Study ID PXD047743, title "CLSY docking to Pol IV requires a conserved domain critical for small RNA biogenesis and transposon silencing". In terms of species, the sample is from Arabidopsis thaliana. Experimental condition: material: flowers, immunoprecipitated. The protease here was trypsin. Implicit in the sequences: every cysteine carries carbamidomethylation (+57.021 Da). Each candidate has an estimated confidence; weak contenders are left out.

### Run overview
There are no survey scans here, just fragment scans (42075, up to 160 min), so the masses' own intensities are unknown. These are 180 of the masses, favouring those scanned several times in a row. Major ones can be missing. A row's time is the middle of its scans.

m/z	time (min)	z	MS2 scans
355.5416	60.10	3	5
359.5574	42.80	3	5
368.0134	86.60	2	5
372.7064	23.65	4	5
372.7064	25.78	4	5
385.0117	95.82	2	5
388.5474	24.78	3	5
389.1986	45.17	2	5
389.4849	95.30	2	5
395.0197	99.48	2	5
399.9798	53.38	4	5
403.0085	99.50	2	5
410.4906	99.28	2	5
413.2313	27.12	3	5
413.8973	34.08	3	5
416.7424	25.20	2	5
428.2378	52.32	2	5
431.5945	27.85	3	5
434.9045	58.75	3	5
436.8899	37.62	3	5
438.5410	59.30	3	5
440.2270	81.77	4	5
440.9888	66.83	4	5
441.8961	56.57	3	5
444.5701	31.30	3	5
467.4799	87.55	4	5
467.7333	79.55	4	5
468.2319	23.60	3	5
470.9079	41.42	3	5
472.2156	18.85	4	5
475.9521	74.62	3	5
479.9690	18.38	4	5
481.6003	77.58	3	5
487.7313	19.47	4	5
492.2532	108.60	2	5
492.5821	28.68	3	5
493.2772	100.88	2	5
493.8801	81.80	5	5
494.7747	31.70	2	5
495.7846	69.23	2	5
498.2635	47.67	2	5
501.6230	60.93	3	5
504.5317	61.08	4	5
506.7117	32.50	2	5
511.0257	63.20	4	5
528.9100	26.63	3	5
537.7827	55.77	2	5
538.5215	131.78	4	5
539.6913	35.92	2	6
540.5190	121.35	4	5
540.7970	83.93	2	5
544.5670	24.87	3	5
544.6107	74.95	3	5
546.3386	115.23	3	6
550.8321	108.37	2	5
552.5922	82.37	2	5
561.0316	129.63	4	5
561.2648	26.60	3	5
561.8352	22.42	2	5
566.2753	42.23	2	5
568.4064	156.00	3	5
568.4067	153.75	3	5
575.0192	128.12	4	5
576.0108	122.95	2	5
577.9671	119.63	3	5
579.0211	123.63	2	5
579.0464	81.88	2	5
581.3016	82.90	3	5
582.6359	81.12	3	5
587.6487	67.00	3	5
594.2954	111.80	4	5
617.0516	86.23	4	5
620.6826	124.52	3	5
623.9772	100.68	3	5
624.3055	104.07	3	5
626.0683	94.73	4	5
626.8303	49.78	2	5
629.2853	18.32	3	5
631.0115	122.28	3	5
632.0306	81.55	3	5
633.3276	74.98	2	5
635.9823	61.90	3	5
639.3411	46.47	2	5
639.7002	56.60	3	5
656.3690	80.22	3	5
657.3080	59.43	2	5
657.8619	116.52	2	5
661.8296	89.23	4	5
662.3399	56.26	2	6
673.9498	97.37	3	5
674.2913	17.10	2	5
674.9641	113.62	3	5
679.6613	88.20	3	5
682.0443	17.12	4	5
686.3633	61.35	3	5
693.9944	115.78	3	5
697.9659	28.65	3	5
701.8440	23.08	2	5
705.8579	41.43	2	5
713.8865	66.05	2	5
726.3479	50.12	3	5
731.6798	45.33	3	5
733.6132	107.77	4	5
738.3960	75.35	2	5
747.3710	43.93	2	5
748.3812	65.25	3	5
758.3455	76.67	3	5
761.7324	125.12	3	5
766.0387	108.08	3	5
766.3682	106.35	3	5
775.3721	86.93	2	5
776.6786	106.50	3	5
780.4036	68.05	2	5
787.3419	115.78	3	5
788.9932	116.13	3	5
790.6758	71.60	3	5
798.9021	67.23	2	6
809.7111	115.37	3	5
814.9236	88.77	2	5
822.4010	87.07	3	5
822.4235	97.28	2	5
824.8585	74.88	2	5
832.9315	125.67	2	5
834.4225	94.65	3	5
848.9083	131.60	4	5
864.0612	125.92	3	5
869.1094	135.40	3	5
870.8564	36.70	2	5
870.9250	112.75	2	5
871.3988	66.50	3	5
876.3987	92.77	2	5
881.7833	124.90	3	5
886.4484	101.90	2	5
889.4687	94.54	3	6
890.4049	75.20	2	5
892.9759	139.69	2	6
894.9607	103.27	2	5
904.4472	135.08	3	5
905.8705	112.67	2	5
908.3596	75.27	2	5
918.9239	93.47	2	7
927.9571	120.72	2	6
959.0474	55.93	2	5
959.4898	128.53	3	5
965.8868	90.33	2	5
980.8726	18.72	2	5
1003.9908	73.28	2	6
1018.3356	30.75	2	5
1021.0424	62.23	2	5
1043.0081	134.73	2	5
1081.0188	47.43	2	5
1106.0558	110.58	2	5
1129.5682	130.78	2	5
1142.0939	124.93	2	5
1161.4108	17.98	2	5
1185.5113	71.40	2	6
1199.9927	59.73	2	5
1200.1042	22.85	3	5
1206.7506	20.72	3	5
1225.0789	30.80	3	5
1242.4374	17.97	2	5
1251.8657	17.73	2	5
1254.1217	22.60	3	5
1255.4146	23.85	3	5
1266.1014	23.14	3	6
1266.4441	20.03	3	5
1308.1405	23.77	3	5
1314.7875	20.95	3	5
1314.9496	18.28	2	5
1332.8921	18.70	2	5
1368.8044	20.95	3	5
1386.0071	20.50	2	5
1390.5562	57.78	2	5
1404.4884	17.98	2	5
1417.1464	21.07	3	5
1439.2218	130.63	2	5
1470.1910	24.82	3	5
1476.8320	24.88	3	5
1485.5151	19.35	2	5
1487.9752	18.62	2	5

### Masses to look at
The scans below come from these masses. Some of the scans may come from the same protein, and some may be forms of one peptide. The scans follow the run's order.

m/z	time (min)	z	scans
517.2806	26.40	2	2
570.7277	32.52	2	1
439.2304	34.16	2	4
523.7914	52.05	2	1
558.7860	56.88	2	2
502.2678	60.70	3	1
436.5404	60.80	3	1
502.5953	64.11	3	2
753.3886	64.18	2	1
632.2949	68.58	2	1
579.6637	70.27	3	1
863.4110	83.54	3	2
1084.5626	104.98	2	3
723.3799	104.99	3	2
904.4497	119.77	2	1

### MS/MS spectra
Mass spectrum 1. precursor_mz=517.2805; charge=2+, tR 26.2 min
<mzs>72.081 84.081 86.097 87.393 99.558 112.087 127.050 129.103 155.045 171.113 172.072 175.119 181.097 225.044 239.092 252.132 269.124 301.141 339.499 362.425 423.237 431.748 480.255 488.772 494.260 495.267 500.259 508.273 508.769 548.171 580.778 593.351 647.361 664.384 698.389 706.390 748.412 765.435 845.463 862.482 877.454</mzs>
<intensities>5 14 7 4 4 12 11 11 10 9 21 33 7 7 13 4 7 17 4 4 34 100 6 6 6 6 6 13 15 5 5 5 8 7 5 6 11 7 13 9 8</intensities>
First choice: GNPTAVYRR
Probability: 99%
Source protein: Protein TOC75-3, chloroplastic (TOC75-3, Q9STE8)
Fragment matches: 175.12 (y1), 593.35 (y4), 664.38 (y5), 765.44 (y6), 862.48 (y7), 431.75 (y7++), 488.77 (y8++), 172.07 (b2), 269.12 (b3), 647.36 (y5-NH3), 748.41 (y6-NH3), 845.46 (y7-NH3), 423.24 (y7-NH3++), 480.26 (y8-NH3++), 155.05 (b2-NH3), 508.27 (p-H2O++), 508.77 (p-NH3++), 171.11 (AV internal), 72.08 (immonium V), 112.09 (immonium R-NH3)

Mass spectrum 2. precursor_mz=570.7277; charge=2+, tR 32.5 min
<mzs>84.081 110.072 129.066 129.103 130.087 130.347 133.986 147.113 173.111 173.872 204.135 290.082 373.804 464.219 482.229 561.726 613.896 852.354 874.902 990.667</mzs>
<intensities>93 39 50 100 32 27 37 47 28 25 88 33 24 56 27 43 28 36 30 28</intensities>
First choice: QCCEVMEGK
Probability: 99%
Source protein: Uncharacterized protein (AN1_LOCUS12464, A0A654F644)
Fragment matches: 147.11 (y1), 204.14 (y2), 464.22 (y4), 852.35 (y7), 129.10 (y1-H2O), 130.09 (y1-NH3), 561.73 (p-H2O++), 84.08 (immonium K-NH3)

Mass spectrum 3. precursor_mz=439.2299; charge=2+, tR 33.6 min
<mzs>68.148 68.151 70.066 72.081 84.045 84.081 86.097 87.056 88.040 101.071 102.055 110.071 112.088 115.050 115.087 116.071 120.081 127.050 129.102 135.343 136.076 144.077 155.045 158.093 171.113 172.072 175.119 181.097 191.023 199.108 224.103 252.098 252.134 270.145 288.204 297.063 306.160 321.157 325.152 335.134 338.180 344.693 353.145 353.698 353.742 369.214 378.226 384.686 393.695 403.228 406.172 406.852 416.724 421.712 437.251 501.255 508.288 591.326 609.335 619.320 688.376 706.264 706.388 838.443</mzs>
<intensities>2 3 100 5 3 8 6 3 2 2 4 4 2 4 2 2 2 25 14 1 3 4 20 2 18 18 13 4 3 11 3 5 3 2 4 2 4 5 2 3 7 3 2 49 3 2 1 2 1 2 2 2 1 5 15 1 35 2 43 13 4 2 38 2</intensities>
Relative to scan 1, this peptide measures about 156.10 Da lighter. The peaks in common include scan 1's b2 and y1. Shifted by that mass, divided by the ion's charge: scan 1's y4 to 437.25 (y3 here), y5 to 508.29 (y4 here), y6 to 609.34 (y5 here), y7 to 706.39 (y6 here), y7++ to 353.70 (y6++ here).
First choice: GNPTAVYR
Probability: 99%
Source protein: Protein TOC75-3, chloroplastic (TOC75-3, Q9STE8)
Fragment matches: 175.12 (y1), 338.18 (y2), 437.25 (y3), 508.29 (y4), 609.34 (y5), 706.39 (y6), 353.70 (y6++), 172.07 (b2), 158.09 (y1-NH3), 321.16 (y2-NH3), 591.33 (y5-H2O), 688.38 (y6-H2O), 344.69 (y6-H2O++), 155.05 (b2-NH3), 252.10 (b3-NH3), 353.15 (b4-NH3), 144.08 (a2), 171.11 (AV internal), 181.10 (PT-H2O internal), 199.11 (PT internal), 252.13 (PTA-H2O internal), 270.15 (PTA internal), 369.21 (PTAV internal), 70.07 (immonium P), 72.08 (immonium V), 87.06 (immonium N), 112.09 (immonium R-NH3), 136.08 (immonium Y)

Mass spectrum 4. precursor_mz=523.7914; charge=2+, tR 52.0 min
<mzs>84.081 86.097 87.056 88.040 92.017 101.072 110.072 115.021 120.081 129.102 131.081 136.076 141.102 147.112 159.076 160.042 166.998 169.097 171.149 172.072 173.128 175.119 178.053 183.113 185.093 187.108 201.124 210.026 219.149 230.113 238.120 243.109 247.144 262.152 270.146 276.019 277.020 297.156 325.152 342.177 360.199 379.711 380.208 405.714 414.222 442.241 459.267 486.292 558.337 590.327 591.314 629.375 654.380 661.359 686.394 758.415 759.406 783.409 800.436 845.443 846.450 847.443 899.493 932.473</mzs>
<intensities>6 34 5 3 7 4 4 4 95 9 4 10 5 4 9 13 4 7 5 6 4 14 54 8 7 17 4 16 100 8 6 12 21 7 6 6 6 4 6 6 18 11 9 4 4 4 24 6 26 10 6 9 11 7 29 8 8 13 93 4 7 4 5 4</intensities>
First choice: FVNGAVVGQR
Probability: 99%
Source protein: Protein TOC75-3, chloroplastic (TOC75-3, Q9STE8)
Fragment matches: 175.12 (y1), 360.20 (y3), 459.27 (y4), 558.34 (y5), 629.38 (y6), 686.39 (y7), 800.44 (y8), 247.14 (b2), 442.24 (y4-NH3), 783.41 (y8-NH3), 219.15 (a2), 172.07 (NG internal), 243.11 (NGA internal), 342.18 (VNGA internal), 87.06 (immonium N), 101.07 (immonium Q), 120.08 (immonium F)
Another precursor seems to contribute: LSSPATLNSR, 2+, precursor 523.29. Ions: 201.12 (b2), 262.15 (y2), 590.33 (y5), 661.36 (y6), 758.42 (y7), 845.44 (y8)

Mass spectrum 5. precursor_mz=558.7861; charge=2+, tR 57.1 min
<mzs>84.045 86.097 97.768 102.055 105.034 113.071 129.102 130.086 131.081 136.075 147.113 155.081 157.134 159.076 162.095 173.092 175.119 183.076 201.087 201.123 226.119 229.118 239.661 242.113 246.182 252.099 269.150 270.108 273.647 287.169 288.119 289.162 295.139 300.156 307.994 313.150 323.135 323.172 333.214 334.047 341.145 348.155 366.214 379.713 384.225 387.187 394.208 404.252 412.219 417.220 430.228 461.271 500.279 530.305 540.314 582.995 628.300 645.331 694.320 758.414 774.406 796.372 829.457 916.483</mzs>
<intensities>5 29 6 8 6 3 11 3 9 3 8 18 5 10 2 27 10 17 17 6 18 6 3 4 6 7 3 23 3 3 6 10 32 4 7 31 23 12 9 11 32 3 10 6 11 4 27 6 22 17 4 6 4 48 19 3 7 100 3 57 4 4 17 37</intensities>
First choice: EASALDLQNR
Probability: 99%
Source protein: SART-1 family protein DOT2 (DOT2, Q9LFE0)
Fragment matches: 175.12 (y1), 289.16 (y2), 417.22 (y3), 530.31 (y4), 645.33 (y5), 323.17 (y5++), 758.41 (y6), 379.71 (y6++), 829.46 (y7), 916.48 (y8), 201.09 (b2), 288.12 (b3), 628.30 (y5-NH3), 183.08 (b2-H2O), 270.11 (b3-H2O), 341.15 (b4-H2O), 102.06 (a1), 173.09 (a2), 131.08 (AS-CO internal), 159.08 (AS internal), 201.12 (LD-CO internal), 229.12 (LD internal), 300.16 (ALD internal), 387.19 (SALD internal), 84.05 (immonium E-H2O), 86.10 (immonium L/I)

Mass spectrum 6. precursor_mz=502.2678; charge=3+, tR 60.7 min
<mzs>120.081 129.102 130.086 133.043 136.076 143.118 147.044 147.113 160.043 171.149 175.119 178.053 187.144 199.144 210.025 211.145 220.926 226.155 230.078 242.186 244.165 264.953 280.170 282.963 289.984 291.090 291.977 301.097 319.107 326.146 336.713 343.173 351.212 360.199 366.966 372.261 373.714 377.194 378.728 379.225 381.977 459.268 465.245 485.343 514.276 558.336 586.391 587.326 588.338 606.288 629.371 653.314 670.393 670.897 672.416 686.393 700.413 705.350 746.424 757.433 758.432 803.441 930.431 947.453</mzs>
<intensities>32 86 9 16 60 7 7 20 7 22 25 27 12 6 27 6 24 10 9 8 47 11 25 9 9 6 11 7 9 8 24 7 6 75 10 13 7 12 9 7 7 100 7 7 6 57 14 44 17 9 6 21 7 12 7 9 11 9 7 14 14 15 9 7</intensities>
Compared with scan 4, the neutral mass is about 458.21 Da heavier. The peaks in common include scan 4's y1, y3, y4, y5, y6 and y7. Moved by the same mass: scan 4's b2 to 705.35 (b6 here).
First choice: DNTKFVNGAVVGQR
Probability: 99%
Source protein: Protein TOC75-3, chloroplastic (TOC75-3, Q9STE8)
Fragment matches: 175.12 (y1), 360.20 (y3), 459.27 (y4), 558.34 (y5), 629.37 (y6), 686.39 (y7), 230.08 (b2), 606.29 (b5), 705.35 (b6), 947.45 (b9), 343.17 (y3-NH3), 930.43 (b9-NH3), 120.08 (immonium F)
Another precursor seems to contribute: YGRPLLGCTIKPK, 3+, precursor 501.62. Ions: 147.11 (y1), 244.17 (y2), 372.26 (y3), 377.19 (b3), 485.34 (y4), 586.39 (y5), 587.33 (b5), 700.41 (b6), 746.42 (y6), 757.43 (b7), 803.44 (y7)

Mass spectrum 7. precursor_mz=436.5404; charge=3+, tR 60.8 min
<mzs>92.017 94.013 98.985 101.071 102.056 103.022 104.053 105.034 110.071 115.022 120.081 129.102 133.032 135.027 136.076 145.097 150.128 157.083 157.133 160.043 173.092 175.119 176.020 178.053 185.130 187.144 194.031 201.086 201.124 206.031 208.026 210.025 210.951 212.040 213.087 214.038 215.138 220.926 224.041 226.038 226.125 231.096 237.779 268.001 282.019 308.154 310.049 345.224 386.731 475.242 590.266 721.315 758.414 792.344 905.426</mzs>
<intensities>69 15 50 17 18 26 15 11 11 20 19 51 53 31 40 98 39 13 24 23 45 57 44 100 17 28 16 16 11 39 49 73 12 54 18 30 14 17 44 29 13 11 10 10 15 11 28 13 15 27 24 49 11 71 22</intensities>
First choice: TAETLAMDYHR
Probability: 99%
Source protein: UDP-glucuronic acid decarboxylase 1 (UXS1, Q8VZC0)
Fragment matches: 175.12 (y1), 475.24 (y3), 590.27 (y4), 721.32 (y5), 792.34 (y6), 905.43 (y7), 173.09 (b2), 145.10 (a2), 102.06 (immonium E), 104.05 (immonium M), 110.07 (immonium H), 136.08 (immonium Y)

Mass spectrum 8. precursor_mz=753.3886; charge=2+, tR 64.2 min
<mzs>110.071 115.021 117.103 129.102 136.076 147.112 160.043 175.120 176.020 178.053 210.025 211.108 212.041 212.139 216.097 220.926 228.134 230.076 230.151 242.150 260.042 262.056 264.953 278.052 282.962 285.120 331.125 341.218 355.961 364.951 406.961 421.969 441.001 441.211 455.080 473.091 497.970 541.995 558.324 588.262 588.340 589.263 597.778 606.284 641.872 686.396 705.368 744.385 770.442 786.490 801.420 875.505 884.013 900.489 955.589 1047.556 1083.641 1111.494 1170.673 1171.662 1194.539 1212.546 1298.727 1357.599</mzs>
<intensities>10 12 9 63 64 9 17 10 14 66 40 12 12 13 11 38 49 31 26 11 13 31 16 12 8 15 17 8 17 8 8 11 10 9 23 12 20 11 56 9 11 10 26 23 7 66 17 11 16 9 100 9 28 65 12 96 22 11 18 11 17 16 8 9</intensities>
Compared with scan 6, this peptide measures about 0.98 Da heavier. Shared peaks include scan 6's b2, b5, y1 and y7.
First choice: DNTKFVN(+0.98)GAVVGQR
Probability: 99%
Source protein: Protein TOC75-3, chloroplastic (TOC75-3, Q9STE8)
Fragment matches: 175.12 (y1), 686.40 (y7), 801.42 (y8), 900.49 (y9), 1047.56 (y10), 588.34 (y11++), 230.08 (b2), 331.13 (b3), 606.28 (b5), 705.37 (b6), 441.21 (b4-H2O), 589.26 (b5-NH3), 744.39 (p-H2O++), 228.13 (GAV internal)

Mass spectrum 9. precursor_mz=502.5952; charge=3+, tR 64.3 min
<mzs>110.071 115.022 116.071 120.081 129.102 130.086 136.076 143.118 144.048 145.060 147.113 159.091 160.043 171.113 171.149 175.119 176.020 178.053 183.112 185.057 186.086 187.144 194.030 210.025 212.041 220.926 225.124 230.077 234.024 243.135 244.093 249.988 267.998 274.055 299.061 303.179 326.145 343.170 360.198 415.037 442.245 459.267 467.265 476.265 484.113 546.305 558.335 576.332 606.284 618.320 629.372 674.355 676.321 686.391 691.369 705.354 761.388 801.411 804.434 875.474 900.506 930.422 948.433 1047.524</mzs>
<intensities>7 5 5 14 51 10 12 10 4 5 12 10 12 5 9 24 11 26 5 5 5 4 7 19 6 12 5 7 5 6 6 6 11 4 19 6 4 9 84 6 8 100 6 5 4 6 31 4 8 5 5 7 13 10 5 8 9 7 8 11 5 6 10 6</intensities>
Same neutral mass as scan 8, in a different charge state and at about the same time. Recurring here: scan 8's b2, b5, b6, y1, y7 and y8.
First choice: DNTKFVN(+0.98)GAVVGQR
Probability: 99%
Source protein: Protein TOC75-3, chloroplastic (TOC75-3, Q9STE8)
Fragment matches: 175.12 (y1), 303.18 (y2), 360.20 (y3), 459.27 (y4), 558.34 (y5), 629.37 (y6), 686.39 (y7), 801.41 (y8), 230.08 (b2), 606.28 (b5), 705.35 (b6), 948.43 (b9), 1047.52 (b10), 343.17 (y3-NH3), 442.25 (y4-NH3), 930.42 (b9-H2O), 143.12 (AV-CO internal), 171.11 (AV internal), 186.09 (GQ internal), 244.09 (N(+0.98)GA internal), 120.08 (immonium F)

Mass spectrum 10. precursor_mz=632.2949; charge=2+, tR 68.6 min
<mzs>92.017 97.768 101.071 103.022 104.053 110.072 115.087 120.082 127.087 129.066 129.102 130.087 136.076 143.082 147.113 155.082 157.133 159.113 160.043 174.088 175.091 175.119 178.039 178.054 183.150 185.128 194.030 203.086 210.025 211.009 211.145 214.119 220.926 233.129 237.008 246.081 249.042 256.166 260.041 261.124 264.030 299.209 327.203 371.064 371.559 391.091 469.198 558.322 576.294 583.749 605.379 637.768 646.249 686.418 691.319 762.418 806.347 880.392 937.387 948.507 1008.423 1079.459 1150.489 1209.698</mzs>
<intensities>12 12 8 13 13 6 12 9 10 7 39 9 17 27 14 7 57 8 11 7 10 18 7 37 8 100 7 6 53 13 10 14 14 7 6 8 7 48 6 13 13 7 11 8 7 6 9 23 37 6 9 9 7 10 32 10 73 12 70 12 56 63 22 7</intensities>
First choice: LAAAMDDCLQR
Probability: 99%
Source protein: Uncharacterized protein (AN1_LOCUS12464, A0A654F644)
Fragment matches: 175.12 (y1), 576.29 (y4), 691.32 (y5), 806.35 (y6), 937.39 (y7), 469.20 (y7++), 1008.42 (y8), 1079.46 (y9), 1150.49 (y10), 185.13 (b2), 256.17 (b3), 327.20 (b4), 157.13 (a2), 299.21 (a4), 115.09 (AA-CO internal), 143.08 (AA internal), 175.09 (AM-CO internal), 203.09 (AM internal), 214.12 (AAA internal), 391.09 (DDC internal), 101.07 (immonium Q), 104.05 (immonium M)

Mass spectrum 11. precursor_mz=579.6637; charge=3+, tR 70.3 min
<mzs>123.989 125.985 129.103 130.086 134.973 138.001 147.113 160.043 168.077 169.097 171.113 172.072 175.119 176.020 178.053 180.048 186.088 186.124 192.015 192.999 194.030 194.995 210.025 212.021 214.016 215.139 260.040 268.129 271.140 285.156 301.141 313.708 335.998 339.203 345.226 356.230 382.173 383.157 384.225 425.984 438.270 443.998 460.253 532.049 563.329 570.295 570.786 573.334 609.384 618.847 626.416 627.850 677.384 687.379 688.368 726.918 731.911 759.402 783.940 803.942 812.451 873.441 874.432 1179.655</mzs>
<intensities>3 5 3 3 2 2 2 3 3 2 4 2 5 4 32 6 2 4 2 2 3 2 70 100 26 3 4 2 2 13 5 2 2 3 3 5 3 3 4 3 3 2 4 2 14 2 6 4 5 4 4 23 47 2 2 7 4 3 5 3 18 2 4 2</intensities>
First choice: LGNVVEGNTQVPVVRR
Probability: 99%
Source protein: Protein TOC75-3, chloroplastic (TOC75-3, Q9STE8)
Fragment matches: 175.12 (y1), 626.42 (y5), 313.71 (y5++), 563.33 (y10++), 627.85 (y11++), 677.38 (y12++), 726.92 (y13++), 783.94 (y14++), 812.45 (y15++), 171.11 (b2), 285.16 (b3), 384.23 (b4), 609.38 (y5-NH3), 618.85 (y11-H2O++), 803.94 (y15-NH3++), 268.13 (b3-NH3), 356.23 (a4), 271.14 (GNV internal)

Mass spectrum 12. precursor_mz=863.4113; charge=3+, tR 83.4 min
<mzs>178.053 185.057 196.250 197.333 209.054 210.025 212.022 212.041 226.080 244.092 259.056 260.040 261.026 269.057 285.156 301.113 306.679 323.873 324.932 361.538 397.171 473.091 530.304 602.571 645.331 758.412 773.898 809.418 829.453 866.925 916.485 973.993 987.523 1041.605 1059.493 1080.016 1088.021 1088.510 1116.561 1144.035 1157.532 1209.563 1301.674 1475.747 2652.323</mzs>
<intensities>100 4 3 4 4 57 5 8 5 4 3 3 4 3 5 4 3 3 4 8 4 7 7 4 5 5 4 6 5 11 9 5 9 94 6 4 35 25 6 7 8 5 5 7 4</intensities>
Against scan 5, the neutral mass is about 1471.65 Da heavier. Recurring here: scan 5's y4, y5, y6, y7 and y8.
First choice: GLNEGGDNVDAASSGKEASALDLQNR
Probability: 99%
Source protein: SART-1 family protein DOT2 (DOT2, Q9LFE0)
Fragment matches: 530.30 (y4), 645.33 (y5), 758.41 (y6), 829.45 (y7), 916.49 (y8), 987.52 (y9), 1116.56 (y10), 1301.67 (y12), 1475.75 (y14), 773.90 (y15++), 809.42 (y16++), 866.93 (y17++), 1059.49 (y21++), 1088.02 (y22++), 1209.56 (y24++), 285.16 (b3), 1144.04 (y23-NH3++), 397.17 (b4-NH3), 226.08 (EGG-H2O internal), 244.09 (EGG internal), 301.11 (NEG internal)

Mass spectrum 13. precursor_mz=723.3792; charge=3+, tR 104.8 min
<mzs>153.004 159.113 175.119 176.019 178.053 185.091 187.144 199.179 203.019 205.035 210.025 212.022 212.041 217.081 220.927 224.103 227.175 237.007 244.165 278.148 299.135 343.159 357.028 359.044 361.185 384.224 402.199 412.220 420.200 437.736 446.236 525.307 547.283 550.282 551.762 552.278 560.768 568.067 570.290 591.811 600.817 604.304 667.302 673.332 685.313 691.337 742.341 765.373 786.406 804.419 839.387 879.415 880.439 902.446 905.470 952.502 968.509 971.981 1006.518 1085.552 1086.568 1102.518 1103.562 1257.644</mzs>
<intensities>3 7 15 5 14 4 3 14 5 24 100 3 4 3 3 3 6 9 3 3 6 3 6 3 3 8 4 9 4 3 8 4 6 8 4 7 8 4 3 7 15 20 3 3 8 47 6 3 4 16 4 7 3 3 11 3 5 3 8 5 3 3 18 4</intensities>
First choice: LLPSGGISADGPPTTLSGTGVDR
Probability: 99%
Source protein: Protein TOC75-3, chloroplastic (TOC75-3, Q9STE8)
Fragment matches: 175.12 (y1), 446.24 (y4), 547.28 (y5), 604.30 (y6), 691.34 (y7), 804.42 (y8), 905.47 (y9), 1006.52 (y10), 1103.56 (y11), 600.82 (y12++), 1257.64 (y13), 227.18 (b2), 525.31 (b6), 968.51 (b11), 673.33 (y7-H2O), 786.41 (y8-H2O), 1085.55 (y11-H2O), 591.81 (y12-H2O++), 199.18 (a2), 185.09 (PS internal), 299.14 (PSGG internal), 412.22 (PSGGI internal)

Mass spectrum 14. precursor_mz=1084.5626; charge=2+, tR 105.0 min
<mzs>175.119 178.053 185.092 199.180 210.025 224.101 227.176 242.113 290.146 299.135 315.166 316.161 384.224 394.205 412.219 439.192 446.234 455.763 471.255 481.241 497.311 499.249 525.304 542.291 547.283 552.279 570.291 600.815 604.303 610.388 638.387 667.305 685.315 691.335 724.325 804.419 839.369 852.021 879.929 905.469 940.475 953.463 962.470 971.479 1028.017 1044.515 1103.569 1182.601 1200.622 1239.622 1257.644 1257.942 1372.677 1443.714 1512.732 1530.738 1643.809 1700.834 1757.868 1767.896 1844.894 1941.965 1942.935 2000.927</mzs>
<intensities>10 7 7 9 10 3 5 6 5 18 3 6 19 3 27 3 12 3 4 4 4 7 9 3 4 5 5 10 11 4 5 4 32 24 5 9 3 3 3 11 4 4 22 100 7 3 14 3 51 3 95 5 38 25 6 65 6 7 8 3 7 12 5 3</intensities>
Same neutral mass as scan 13, in a different charge state and at about the same time. Recurring here: scan 13's y5, y6, y7, y8, y9, y11, y12++ and y13.
First choice: LLPSGGISADGPPTTLSGTGVDR
Probability: 99%
Source protein: Protein TOC75-3, chloroplastic (TOC75-3, Q9STE8)
Fragment matches: 175.12 (y1), 290.15 (y2), 446.23 (y4), 547.28 (y5), 604.30 (y6), 691.34 (y7), 804.42 (y8), 905.47 (y9), 1103.57 (y11), 1200.62 (y12), 600.82 (y12++), 1257.64 (y13), 1372.68 (y14), 1443.71 (y15), 1530.74 (y16), 1643.81 (y17), 1700.83 (y18), 1757.87 (y19), 1844.89 (y20), 1941.97 (y21), 971.48 (y21++), 1028.02 (y22++), 227.18 (b2), 525.30 (b6), 638.39 (b7), 1182.60 (y12-H2O), 1239.62 (y13-H2O), 1512.73 (y16-H2O), 962.47 (y21-H2O++), 199.18 (a2), 497.31 (a6), 610.39 (a7), 185.09 (PS internal), 224.10 (PSG-H2O internal), 242.11 (PSG internal), 299.14 (PSGG internal), 315.17 (SGGI internal), 412.22 (PSGGI internal), 499.25 (PSGGIS internal)

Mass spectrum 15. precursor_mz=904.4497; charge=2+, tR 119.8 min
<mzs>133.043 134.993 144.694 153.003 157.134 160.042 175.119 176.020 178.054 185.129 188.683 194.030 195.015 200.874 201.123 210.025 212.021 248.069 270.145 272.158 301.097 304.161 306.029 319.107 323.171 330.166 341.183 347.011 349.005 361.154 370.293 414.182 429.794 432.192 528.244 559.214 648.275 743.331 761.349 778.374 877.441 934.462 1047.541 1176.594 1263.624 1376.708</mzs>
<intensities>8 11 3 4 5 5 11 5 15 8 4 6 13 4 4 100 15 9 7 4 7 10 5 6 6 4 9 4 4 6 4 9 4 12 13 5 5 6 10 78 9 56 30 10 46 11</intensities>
First choice: IASCISEIGVPFTEER
Probability: 99%
Source protein: Uncharacterized protein (AN1_LOCUS12464, A0A654F644)
Fragment matches: 175.12 (y1), 304.16 (y2), 778.37 (y6), 877.44 (y7), 934.46 (y8), 1047.54 (y9), 1176.59 (y10), 1263.62 (y11), 1376.71 (y12), 185.13 (b2), 272.16 (b3), 432.19 (b4), 761.35 (b7), 414.18 (b4-H2O), 157.13 (a2), 201.12 (IS internal), 248.07 (SC internal), 301.10 (ASC-H2O internal), 319.11 (ASC internal), 330.17 (ISE internal), 361.15 (SCI internal), 133.04 (immonium C(cam))

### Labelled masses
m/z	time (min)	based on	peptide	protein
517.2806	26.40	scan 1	GNPTAVYRR	TOC75-3
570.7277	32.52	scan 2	QCCEVMEGK	Uncharacterized protein (A0A654F644)
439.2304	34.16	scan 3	GNPTAVYR	TOC75-3
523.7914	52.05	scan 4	FVNGAVVGQR	TOC75-3
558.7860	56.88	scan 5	EASALDLQNR	DOT2
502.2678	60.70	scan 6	DNTKFVNGAVVGQR	TOC75-3
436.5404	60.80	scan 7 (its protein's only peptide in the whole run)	TAETLAMDYHR	UXS1 (rests on one peptide)
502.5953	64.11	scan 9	DNTKFVN(+0.98)GAVVGQR	TOC75-3
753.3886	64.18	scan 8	DNTKFVN(+0.98)GAVVGQR	TOC75-3
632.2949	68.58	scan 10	LAAAMDDCLQR	Uncharacterized protein (A0A654F644)
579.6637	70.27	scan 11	LGNVVEGNTQVPVVRR	TOC75-3
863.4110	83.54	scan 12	GLNEGGDNVDAASSGKEASALDLQNR	DOT2
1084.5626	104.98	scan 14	LLPSGGISADGPPTTLSGTGVDR	TOC75-3
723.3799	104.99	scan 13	LLPSGGISADGPPTTLSGTGVDR	TOC75-3
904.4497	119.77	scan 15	IASCISEIGVPFTEER	Uncharacterized protein (A0A654F644)

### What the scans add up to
- Scans 1, 3, 4, 6, 8, 9, 11, 13 and 14: 6 peptides of Protein TOC75-3, chloroplastic (TOC75-3, Q9STE8). These scans cover residues 377-392, 604-626, 637-650 and 771-779 of its 818 residues.
- Scans 2, 10 and 15: 3 peptides of Uncharacterized protein (AN1_LOCUS12464, A0A654F644). These scans cover residues 249-259, 270-285 and 475-483 of its 505 residues.
- Scans 5 and 12: 2 peptides of SART-1 family protein DOT2 (DOT2, Q9LFE0). These scans cover residues 156-181 of its 820 residues.